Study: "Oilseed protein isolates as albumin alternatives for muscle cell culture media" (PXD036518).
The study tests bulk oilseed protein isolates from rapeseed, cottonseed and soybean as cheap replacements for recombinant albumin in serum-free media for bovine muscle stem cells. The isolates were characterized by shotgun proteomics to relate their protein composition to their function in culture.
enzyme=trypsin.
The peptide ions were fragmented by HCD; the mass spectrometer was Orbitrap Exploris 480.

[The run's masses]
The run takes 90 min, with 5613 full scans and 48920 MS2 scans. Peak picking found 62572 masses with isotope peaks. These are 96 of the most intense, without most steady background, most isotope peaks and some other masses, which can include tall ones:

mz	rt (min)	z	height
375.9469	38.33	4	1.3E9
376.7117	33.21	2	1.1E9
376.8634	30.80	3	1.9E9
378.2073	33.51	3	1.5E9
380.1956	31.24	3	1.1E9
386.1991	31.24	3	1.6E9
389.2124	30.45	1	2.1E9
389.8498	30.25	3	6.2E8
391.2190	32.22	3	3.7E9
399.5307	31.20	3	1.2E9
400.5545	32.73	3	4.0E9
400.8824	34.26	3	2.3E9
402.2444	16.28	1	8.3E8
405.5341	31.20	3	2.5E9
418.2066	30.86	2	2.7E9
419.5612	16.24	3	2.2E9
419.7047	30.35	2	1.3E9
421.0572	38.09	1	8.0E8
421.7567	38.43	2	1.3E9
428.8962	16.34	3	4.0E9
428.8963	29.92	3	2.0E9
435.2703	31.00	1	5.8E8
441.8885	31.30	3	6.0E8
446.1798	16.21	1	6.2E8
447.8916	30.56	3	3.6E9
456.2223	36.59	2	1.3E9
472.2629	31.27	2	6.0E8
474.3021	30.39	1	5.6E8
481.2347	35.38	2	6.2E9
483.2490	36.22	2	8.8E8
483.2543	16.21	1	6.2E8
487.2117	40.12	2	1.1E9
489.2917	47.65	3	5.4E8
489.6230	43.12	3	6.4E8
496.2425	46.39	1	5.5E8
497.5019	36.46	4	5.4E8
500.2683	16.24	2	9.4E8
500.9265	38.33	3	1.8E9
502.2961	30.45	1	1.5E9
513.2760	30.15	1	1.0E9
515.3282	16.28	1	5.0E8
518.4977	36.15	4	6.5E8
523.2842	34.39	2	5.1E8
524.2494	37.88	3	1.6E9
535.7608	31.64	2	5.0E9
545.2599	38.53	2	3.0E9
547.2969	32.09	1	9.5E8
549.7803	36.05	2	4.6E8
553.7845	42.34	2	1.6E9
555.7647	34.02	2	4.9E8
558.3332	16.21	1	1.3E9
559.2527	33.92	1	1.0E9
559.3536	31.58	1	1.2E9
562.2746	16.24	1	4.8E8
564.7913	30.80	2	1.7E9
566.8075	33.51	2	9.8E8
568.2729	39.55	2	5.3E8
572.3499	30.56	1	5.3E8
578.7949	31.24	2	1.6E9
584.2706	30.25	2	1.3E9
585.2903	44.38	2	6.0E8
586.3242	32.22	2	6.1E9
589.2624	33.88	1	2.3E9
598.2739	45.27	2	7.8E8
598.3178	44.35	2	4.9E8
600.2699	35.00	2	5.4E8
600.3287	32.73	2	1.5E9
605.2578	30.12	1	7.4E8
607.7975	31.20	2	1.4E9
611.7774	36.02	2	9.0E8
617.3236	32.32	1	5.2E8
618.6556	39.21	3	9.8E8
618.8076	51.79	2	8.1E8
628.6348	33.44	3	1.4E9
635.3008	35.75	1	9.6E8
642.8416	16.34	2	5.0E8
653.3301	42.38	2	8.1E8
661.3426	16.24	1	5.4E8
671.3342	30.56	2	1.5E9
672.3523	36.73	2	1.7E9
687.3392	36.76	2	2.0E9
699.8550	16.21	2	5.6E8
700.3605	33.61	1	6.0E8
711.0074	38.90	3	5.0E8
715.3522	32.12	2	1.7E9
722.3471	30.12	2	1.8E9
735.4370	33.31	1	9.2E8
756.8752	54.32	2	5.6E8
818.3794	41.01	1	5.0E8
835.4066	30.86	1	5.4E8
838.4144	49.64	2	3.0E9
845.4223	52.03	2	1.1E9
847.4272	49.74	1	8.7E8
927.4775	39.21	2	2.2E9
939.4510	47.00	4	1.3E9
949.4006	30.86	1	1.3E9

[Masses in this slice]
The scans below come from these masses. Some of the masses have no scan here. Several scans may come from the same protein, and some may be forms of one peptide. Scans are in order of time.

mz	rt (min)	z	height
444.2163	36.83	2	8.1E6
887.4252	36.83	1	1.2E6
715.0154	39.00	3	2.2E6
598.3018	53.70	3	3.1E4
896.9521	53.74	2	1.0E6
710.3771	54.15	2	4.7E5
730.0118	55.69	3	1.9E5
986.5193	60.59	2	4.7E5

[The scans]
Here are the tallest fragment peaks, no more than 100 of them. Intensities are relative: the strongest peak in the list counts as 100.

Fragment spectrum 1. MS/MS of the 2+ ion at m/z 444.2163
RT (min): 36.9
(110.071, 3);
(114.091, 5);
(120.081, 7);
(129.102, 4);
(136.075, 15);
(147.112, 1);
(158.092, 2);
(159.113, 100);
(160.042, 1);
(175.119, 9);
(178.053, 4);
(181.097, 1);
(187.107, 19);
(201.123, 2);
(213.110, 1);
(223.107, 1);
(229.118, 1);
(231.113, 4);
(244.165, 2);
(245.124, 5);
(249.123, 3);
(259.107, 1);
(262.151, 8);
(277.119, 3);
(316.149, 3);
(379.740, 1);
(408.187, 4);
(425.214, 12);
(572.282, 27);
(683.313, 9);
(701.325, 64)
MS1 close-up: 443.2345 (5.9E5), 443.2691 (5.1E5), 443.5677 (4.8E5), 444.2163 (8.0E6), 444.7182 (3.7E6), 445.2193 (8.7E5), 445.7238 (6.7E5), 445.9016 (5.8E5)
Matches:
#1 SVEFYSR | 98%
From: hypothetical protein (BnaCnng38880D, A0A078J684)
Ions assigned: 120.081 imm(F) | 136.075 imm(Y) | 158.092 y1-17 | 159.113 a2 | 175.119 y1 | 187.107 b2 | 201.123 int. VE-28 | 229.118 int. VE | 245.124 y2-17 | 249.123 int. EF-28 | 259.107 int. EF-18 | 262.151 y2 | 277.119 int. EF | 316.149 b3 | 408.187 y3-17 | 425.214 y3 | 572.282 y4 | 683.313 y5-18 | 701.325 y5

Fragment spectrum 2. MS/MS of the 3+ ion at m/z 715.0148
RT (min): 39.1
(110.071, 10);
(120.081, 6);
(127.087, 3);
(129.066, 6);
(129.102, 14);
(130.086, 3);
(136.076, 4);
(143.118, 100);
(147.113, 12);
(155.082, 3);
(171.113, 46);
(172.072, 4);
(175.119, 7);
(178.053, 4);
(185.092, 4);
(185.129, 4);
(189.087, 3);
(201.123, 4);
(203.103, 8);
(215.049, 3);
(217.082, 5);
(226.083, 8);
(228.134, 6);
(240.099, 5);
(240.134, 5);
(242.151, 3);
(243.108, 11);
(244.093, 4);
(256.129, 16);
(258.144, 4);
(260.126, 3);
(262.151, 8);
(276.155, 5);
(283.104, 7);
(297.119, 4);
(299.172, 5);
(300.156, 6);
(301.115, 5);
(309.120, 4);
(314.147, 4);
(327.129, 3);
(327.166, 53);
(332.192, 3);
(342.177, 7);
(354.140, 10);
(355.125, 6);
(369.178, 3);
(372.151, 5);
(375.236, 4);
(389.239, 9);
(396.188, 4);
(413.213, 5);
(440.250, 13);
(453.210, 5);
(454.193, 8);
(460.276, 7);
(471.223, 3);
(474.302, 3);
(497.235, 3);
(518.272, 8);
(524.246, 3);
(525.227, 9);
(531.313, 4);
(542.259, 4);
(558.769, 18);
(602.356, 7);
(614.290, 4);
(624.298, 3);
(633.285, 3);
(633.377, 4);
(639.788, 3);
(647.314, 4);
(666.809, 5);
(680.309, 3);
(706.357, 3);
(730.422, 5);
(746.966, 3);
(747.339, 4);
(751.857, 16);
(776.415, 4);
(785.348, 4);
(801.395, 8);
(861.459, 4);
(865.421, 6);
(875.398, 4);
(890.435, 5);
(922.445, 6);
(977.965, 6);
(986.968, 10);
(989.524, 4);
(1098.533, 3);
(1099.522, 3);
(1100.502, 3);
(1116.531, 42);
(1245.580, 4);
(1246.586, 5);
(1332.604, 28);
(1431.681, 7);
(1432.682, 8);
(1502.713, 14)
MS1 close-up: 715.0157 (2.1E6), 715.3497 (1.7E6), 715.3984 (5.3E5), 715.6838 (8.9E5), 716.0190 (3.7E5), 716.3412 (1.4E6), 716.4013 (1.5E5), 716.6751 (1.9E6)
Matches:
#1 AVENGAVAVSEPEDKEWGQK | 99%
From: hypothetical protein (BnaCnng38880D, A0A078J684)
Ions assigned: 129.066 int. GA | 129.102 y1-18 | 130.086 y1-17 | 143.118 a2 | 147.113 y1 | 171.113 b2 | 172.072 int. NG | 189.087 int. SE-28 | 217.082 int. SE | 226.083 int. EN-18 | 228.134 int. GAV | 242.151 int. AVA | 243.108 int. NGA | 244.093 int. EN | 258.144 y2-17 | 283.104 int. ENG-18 | 299.172 int. GAVA | 300.156 b3 | 301.115 int. ENG | 332.192 y3 | 342.177 int. NGAV | 372.151 int. ENGA | 396.188 b4-18 | 453.210 b5-18 | 454.193 b5-17 | 471.223 b5 | 518.272 y4 | 524.246 b6-18 | 525.227 b6-17 | 542.259 b6 | 558.769 y9^2+ | 614.290 y10-18^2+ | 624.298 b7-17 | 647.314 y5 | 666.809 y11^2+ | 751.857 y13^2+ | 785.348 int. PEDKEW | 801.395 y14^2+ | 865.421 y16^2+ | 890.435 y7 | 922.445 y17^2+ | 977.965 y18-18^2+ | 986.968 y18^2+ | 1098.533 y9-18 | 1116.531 y9 | 1245.580 y10 | 1246.586 y10 13C | 1332.604 y11 | 1431.681 y12 | 1432.682 y12 13C | 1502.713 y13

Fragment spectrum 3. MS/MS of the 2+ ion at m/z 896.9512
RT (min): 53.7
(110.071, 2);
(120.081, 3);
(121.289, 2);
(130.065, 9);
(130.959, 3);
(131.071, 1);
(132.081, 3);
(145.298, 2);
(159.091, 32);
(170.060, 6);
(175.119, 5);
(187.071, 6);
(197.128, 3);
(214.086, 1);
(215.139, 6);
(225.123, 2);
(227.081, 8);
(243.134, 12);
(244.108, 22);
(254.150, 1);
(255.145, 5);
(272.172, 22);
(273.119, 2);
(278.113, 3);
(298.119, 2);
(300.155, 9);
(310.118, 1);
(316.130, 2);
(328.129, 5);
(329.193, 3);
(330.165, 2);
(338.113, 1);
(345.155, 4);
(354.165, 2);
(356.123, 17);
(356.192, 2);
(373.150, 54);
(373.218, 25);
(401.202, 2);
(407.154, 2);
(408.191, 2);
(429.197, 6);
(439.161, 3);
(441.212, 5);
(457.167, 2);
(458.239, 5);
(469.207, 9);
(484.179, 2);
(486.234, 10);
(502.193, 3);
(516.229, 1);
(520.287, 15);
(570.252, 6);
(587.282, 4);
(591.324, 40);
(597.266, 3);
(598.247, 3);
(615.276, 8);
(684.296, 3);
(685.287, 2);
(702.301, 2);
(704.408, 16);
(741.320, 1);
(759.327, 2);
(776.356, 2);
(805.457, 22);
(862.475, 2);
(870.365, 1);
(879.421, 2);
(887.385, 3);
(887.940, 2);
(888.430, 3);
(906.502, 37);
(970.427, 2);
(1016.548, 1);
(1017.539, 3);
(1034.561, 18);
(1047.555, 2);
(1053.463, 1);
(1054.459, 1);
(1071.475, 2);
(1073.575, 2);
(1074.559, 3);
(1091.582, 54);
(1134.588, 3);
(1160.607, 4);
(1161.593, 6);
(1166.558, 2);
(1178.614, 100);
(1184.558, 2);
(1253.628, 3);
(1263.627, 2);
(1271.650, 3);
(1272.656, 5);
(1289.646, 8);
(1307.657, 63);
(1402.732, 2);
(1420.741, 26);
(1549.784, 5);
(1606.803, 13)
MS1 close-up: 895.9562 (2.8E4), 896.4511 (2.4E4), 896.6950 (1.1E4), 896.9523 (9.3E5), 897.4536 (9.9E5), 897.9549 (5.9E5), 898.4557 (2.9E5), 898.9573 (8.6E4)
Matches:
#1 WGELESGQTTIAFTPR | 99%
From: hypothetical protein (BnaCnng38880D, A0A078J684)
Ions assigned: 120.081 imm(F) | 159.091 imm(W) | 175.119 y1 | 187.071 int. GE | 197.128 int. TI-18 | 215.139 int. TI | 225.123 int. EL-18 | 243.134 int. EL | 244.108 b2 | 255.145 y2-17 | 272.172 y2 | 273.119 int. SGQ | 300.155 int. GEL | 330.165 int. LES | 345.155 a3 | 356.192 y3-17 | 373.150 b3 | 373.218 y3 | 429.197 int. GELE | 458.239 a4 | 486.234 b4 | 520.287 y4 | 587.282 a5 | 591.324 y5 | 597.266 b5-18 | 615.276 b5 | 684.296 b6-18 | 704.408 y6 | 741.320 b7-18 | 759.327 b7 | 805.457 y7 | 870.365 b8-17 | 887.385 b8 | 887.940 precursor-18^2+ | 888.430 precursor-17^2+ | 906.502 y8 | 970.427 b9-18 | 1016.548 y9-18 | 1017.539 y9-17 | 1034.561 y9 | 1071.475 b10-18 | 1073.575 y10-18 | 1074.559 y10-17 | 1091.582 y10 | 1160.607 y11-18 | 1161.593 y11-17 | 1178.614 y11 | 1184.558 b11-18 | 1289.646 y12-18 | 1307.657 y12 | 1402.732 y13-18 | 1420.741 y13 | 1549.784 y14 | 1606.803 y15

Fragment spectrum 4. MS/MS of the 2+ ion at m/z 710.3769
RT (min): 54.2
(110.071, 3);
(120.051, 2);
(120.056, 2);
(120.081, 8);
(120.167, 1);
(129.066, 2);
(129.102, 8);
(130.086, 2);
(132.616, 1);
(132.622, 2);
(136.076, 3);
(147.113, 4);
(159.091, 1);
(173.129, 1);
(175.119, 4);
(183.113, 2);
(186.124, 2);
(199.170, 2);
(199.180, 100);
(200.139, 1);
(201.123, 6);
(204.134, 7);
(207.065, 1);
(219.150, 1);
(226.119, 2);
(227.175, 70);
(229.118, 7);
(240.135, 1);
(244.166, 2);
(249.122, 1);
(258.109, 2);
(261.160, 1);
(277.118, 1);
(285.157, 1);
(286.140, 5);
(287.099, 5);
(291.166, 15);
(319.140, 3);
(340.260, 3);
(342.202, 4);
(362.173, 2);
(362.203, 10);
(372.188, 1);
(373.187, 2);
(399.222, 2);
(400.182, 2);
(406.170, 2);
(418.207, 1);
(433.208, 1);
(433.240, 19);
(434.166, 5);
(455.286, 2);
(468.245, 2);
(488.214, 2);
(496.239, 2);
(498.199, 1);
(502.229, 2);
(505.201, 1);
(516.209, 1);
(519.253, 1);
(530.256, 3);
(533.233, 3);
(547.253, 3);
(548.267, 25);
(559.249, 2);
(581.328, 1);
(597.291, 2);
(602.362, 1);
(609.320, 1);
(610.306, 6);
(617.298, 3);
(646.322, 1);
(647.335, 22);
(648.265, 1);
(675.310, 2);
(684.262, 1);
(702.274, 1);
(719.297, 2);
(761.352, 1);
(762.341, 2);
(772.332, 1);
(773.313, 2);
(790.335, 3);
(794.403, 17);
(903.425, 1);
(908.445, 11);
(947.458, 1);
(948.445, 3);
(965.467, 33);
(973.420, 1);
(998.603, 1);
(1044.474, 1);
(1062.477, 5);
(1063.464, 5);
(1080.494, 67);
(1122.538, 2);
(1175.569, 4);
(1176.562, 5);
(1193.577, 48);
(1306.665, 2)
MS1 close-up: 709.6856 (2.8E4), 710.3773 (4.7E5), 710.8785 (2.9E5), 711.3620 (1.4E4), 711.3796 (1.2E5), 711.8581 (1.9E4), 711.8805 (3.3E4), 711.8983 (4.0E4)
Matches:
#1 LLIDGNFVDAASGK | 99%
From: Aldehyde dehydrogenase domain-containing protein (HID58_022306, A0ABQ8CYW6)
Ions assigned: 120.081 imm(F) | 129.102 y1-18 | 130.086 y1-17 | 147.113 y1 | 186.124 y2-18 | 199.180 a2 | 201.123 int. ID-28 | 204.134 y2 | 227.175 b2 | 229.118 int. ID | 258.109 int. DAA | 286.140 int. IDG | 287.099 int. DGN | 291.166 y3 | 319.140 int. GNF | 340.260 b3 | 342.202 int. LID | 362.173 int. FVD | 362.203 y4 | 399.222 int. LIDG | 400.182 int. IDGN | 418.207 int. GNFV | 433.208 int. FVDA | 433.240 y5 | 434.166 int. DGNF | 455.286 b4 | 530.256 y6-18 | 548.267 y6 | 597.291 y12^2+ | 609.320 b6-17 | 647.335 y7 | 794.403 y8 | 908.445 y9 | 947.458 y10-18 | 948.445 y10-17 | 965.467 y10 | 1062.477 y11-18 | 1063.464 y11-17 | 1080.494 y11 | 1175.569 y12-18 | 1176.562 y12-17 | 1193.577 y12 | 1306.665 y13

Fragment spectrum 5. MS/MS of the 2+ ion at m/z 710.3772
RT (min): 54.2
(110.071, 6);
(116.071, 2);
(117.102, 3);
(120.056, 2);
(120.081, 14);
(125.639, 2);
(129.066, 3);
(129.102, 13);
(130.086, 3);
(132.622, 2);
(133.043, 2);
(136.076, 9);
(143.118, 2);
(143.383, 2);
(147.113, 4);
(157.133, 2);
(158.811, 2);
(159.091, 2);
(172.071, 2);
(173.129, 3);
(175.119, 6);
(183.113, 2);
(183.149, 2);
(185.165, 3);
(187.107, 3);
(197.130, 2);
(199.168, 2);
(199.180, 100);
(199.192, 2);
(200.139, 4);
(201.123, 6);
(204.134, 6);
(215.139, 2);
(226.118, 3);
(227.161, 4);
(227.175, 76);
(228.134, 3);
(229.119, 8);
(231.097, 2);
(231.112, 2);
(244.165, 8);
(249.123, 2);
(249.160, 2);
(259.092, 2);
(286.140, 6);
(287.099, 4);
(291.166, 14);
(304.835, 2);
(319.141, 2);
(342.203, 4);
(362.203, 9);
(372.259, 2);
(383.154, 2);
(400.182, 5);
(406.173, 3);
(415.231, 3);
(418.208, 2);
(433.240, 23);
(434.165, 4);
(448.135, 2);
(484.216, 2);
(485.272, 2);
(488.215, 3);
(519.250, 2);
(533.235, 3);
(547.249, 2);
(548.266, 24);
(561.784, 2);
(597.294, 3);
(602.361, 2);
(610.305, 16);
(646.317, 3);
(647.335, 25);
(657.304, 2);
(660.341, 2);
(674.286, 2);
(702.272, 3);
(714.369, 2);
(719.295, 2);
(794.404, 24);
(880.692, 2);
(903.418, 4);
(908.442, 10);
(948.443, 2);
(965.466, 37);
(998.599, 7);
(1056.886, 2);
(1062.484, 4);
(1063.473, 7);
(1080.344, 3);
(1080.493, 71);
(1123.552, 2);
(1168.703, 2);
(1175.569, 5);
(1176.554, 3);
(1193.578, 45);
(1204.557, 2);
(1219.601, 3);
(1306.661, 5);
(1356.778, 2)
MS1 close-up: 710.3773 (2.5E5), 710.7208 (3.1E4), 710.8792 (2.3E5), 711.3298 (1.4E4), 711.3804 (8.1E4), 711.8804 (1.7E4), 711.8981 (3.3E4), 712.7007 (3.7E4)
Same precursor as scan 4 and at about the same time. Shared peaks include that scan's y7, y8, y9, y10, y11, y12, y12^2+ and y13.
Matches:
#1 LLIDGNFVDAASGK | 99%
From: Aldehyde dehydrogenase domain-containing protein (HID58_022306, A0ABQ8CYW6)
Ions assigned: 120.081 imm(F) | 129.102 y1-18 | 130.086 y1-17 | 147.113 y1 | 172.071 int. GN | 187.107 y2-17 | 199.180 a2 | 201.123 int. ID-28 | 204.134 y2 | 227.175 b2 | 229.119 int. ID | 286.140 int. IDG | 287.099 int. DGN | 291.166 y3 | 319.141 int. GNF | 342.203 int. LID | 362.203 y4 | 400.182 int. IDGN | 415.231 y5-18 | 418.208 int. GNFV | 433.240 y5 | 434.165 int. DGNF | 548.266 y6 | 597.294 y12^2+ | 647.335 y7 | 794.404 y8 | 908.442 y9 | 948.443 y10-17 | 965.466 y10 | 1062.484 y11-18 | 1063.473 y11-17 | 1080.493 y11 | 1175.569 y12-18 | 1176.554 y12-17 | 1193.578 y12 | 1306.661 y13

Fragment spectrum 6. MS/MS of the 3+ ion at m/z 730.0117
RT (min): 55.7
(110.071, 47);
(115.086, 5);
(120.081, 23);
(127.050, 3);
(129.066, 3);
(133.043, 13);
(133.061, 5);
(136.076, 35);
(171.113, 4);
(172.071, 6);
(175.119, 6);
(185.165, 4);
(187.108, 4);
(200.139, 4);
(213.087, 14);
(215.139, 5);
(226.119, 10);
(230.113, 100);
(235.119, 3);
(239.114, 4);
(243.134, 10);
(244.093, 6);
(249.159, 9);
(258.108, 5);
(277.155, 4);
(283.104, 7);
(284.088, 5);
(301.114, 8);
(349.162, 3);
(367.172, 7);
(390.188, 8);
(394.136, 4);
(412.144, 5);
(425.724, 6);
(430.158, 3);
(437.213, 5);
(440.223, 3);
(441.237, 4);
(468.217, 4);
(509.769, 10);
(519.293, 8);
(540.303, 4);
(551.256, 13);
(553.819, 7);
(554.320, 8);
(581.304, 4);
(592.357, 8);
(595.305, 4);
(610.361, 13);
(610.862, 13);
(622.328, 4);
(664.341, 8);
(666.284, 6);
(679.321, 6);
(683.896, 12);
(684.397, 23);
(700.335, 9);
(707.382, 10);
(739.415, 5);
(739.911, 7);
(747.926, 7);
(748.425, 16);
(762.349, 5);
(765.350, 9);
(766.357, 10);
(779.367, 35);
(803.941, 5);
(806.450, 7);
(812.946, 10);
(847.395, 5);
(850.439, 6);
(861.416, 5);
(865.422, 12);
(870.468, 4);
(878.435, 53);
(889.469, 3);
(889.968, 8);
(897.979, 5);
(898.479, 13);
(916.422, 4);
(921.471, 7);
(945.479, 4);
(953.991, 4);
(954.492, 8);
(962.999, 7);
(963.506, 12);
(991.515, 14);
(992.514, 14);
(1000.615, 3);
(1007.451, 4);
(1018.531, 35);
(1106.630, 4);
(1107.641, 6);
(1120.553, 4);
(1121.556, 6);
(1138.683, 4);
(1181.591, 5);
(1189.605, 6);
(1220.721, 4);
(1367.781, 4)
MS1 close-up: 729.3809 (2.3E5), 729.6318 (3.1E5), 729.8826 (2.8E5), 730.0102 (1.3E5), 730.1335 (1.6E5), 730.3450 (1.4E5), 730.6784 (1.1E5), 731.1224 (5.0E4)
Matches:
#1 TPIEVC[Carbamidomethyl]FC[Carbamidomethyl]YPDVDAAFKR | 98%
From: hypothetical protein (BnaCnng38880D, A0A078J684)
Ions assigned: 120.081 imm(F) | 133.043 imm(C(cam)) | 136.076 imm(Y) | 171.113 a2 | 175.119 y1 | 441.237 b4 | 509.769 y9^2+ | 540.303 b5 | 592.357 y5 | 700.335 b6 | 707.382 y6 | 806.450 y7 | 847.395 b7 | 921.471 y8 | 1018.531 y9 | 1181.591 y10

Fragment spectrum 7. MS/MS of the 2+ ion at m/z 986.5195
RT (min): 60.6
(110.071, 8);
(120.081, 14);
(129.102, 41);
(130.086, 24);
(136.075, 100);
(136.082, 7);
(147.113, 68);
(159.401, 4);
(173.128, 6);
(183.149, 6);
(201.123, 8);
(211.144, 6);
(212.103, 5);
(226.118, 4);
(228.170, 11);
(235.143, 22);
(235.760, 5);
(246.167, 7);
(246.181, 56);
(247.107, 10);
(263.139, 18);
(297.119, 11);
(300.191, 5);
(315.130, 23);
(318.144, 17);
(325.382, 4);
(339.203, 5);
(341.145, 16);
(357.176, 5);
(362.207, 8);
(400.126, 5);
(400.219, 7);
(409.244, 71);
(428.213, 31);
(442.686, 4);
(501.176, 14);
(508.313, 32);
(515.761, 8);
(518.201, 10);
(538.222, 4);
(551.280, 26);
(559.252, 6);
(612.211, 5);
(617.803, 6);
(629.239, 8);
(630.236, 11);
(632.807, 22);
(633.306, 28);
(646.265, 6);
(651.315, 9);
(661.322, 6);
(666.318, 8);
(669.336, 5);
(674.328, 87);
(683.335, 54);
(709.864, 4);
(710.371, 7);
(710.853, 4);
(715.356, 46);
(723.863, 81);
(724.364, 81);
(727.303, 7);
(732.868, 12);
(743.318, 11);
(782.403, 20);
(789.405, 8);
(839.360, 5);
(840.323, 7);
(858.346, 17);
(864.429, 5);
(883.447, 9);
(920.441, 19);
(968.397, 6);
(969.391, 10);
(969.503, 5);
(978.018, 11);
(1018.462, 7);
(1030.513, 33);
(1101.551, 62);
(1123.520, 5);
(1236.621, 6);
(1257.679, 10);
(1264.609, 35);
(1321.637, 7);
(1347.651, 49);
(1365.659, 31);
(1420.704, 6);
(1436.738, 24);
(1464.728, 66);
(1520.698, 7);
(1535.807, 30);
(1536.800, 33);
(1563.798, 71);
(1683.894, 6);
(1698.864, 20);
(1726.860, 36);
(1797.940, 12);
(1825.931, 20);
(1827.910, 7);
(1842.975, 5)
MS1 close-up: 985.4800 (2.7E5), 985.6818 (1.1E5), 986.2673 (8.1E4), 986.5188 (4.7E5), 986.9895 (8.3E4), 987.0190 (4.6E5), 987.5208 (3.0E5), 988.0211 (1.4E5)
Matches:
#1 [Acetyl]-ASNIMRPAFAYTVVYVK | 99%
From: hypothetical protein (BnaCnng38880D, A0A078J684)
Ions assigned: 120.081 imm(F) | 129.102 y1-18 | 130.086 y1-17 | 136.075 imm(Y) | 147.113 y1 | 173.128 int. TV-28 | 201.123 int. TV | 228.170 y2-18 | 235.143 int. VY-28 | 246.181 y2 | 263.139 int. VY | 297.119 b3-18 | 300.191 int. TVV | 315.130 b3 | 362.207 int. VVY | 400.219 a4 | 409.244 y3 | 428.213 b4 | 508.313 y4 | 515.761 b9^2+ | 551.280 b10^2+ | 559.252 b5 | 632.807 b11^2+ | 633.306 b11^2+ 13C | 651.315 int. PAFAYT | 674.328 b12-18^2+ | 683.335 b12^2+ | 715.356 b6 | 723.863 b13-18^2+ | 724.364 b13-18^2+ 13C | 732.868 b13^2+ | 782.403 b14^2+ | 883.447 b8 | 1030.513 b9 | 1101.551 b10 | 1236.621 a11 | 1257.679 y11 | 1264.609 b11 | 1347.651 b12-18 | 1365.659 b12 | 1436.738 a13 | 1464.728 b13 | 1535.807 a14 | 1536.800 a14 13C | 1563.798 b14 | 1698.864 a15 | 1726.860 b15 | 1797.940 a16 | 1825.931 b16

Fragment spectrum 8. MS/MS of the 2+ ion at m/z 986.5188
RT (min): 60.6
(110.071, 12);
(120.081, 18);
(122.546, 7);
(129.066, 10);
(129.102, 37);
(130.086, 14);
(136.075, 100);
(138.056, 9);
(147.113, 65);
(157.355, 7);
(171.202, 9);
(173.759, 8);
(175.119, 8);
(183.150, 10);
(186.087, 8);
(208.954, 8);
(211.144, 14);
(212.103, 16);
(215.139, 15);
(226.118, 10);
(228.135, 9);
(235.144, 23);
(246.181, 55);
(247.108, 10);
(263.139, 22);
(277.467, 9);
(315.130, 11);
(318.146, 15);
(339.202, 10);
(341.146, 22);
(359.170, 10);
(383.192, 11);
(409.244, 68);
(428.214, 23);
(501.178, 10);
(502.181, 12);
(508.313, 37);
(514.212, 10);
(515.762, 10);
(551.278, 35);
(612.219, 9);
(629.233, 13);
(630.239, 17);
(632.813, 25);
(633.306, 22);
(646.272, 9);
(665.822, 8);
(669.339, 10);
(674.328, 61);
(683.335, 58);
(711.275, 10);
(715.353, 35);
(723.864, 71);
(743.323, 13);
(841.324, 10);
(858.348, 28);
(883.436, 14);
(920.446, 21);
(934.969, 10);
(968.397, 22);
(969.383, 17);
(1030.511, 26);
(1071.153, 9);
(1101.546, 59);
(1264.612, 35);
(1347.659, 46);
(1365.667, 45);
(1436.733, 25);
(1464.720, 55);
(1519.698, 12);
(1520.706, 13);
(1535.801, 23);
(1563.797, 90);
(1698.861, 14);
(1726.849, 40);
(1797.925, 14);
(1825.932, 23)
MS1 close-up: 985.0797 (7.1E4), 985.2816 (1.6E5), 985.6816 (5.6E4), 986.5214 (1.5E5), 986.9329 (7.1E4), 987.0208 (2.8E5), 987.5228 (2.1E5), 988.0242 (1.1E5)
Same precursor as scan 7 and at about the same time. Recurring here: that scan's b13, b14, b15, b16, y1, y2, y3 and y4.
Matches:
#1 [Acetyl]-ASNIMRPAFAYTVVYVK | 99%
From: hypothetical protein (BnaCnng38880D, A0A078J684)
Ions assigned: 120.081 imm(F) | 129.102 y1-18 | 130.086 y1-17 | 136.075 imm(Y) | 147.113 y1 | 228.135 int. NI | 235.144 int. VY-28 | 246.181 y2 | 263.139 int. VY | 315.130 b3 | 409.244 y3 | 428.214 b4 | 508.313 y4 | 515.762 b9^2+ | 551.278 b10^2+ | 632.813 b11^2+ | 674.328 b12-18^2+ | 683.335 b12^2+ | 715.353 b6 | 723.864 b13-18^2+ | 883.436 b8 | 1030.511 b9 | 1101.546 b10 | 1264.612 b11 | 1347.659 b12-18 | 1365.667 b12 | 1436.733 a13 | 1464.720 b13 | 1535.801 a14 | 1563.797 b14 | 1698.861 a15 | 1726.849 b15 | 1797.925 a16 | 1825.932 b16

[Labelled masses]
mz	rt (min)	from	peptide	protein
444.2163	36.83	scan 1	SVEFYSR	hypothetical protein (A0A078J684)
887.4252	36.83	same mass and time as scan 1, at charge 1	SVEFYSR	hypothetical protein (A0A078J684)
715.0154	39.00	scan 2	AVENGAVAVSEPEDKEWGQK	hypothetical protein (A0A078J684)
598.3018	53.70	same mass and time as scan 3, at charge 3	WGELESGQTTIAFTPR	hypothetical protein (A0A078J684)
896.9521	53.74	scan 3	WGELESGQTTIAFTPR	hypothetical protein (A0A078J684)
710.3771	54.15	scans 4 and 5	LLIDGNFVDAASGK	Aldehyde dehydrogenase domain-containing protein (A0ABQ8CYW6)
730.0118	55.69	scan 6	TPIEVC[Carbamidomethyl]FC[Carbamidomethyl]YPDVDAAFKR	hypothetical protein (A0A078J684)
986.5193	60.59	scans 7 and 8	[Acetyl]-ASNIMRPAFAYTVVYVK	hypothetical protein (A0A078J684)

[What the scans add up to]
- Scans 1, 2, 3, 6, 7 and 8: 5 peptides of hypothetical protein (BnaCnng38880D, A0A078J684). These scans cover residues 2-18, 23-29, 44-59 and 81-118 of its 137 residues.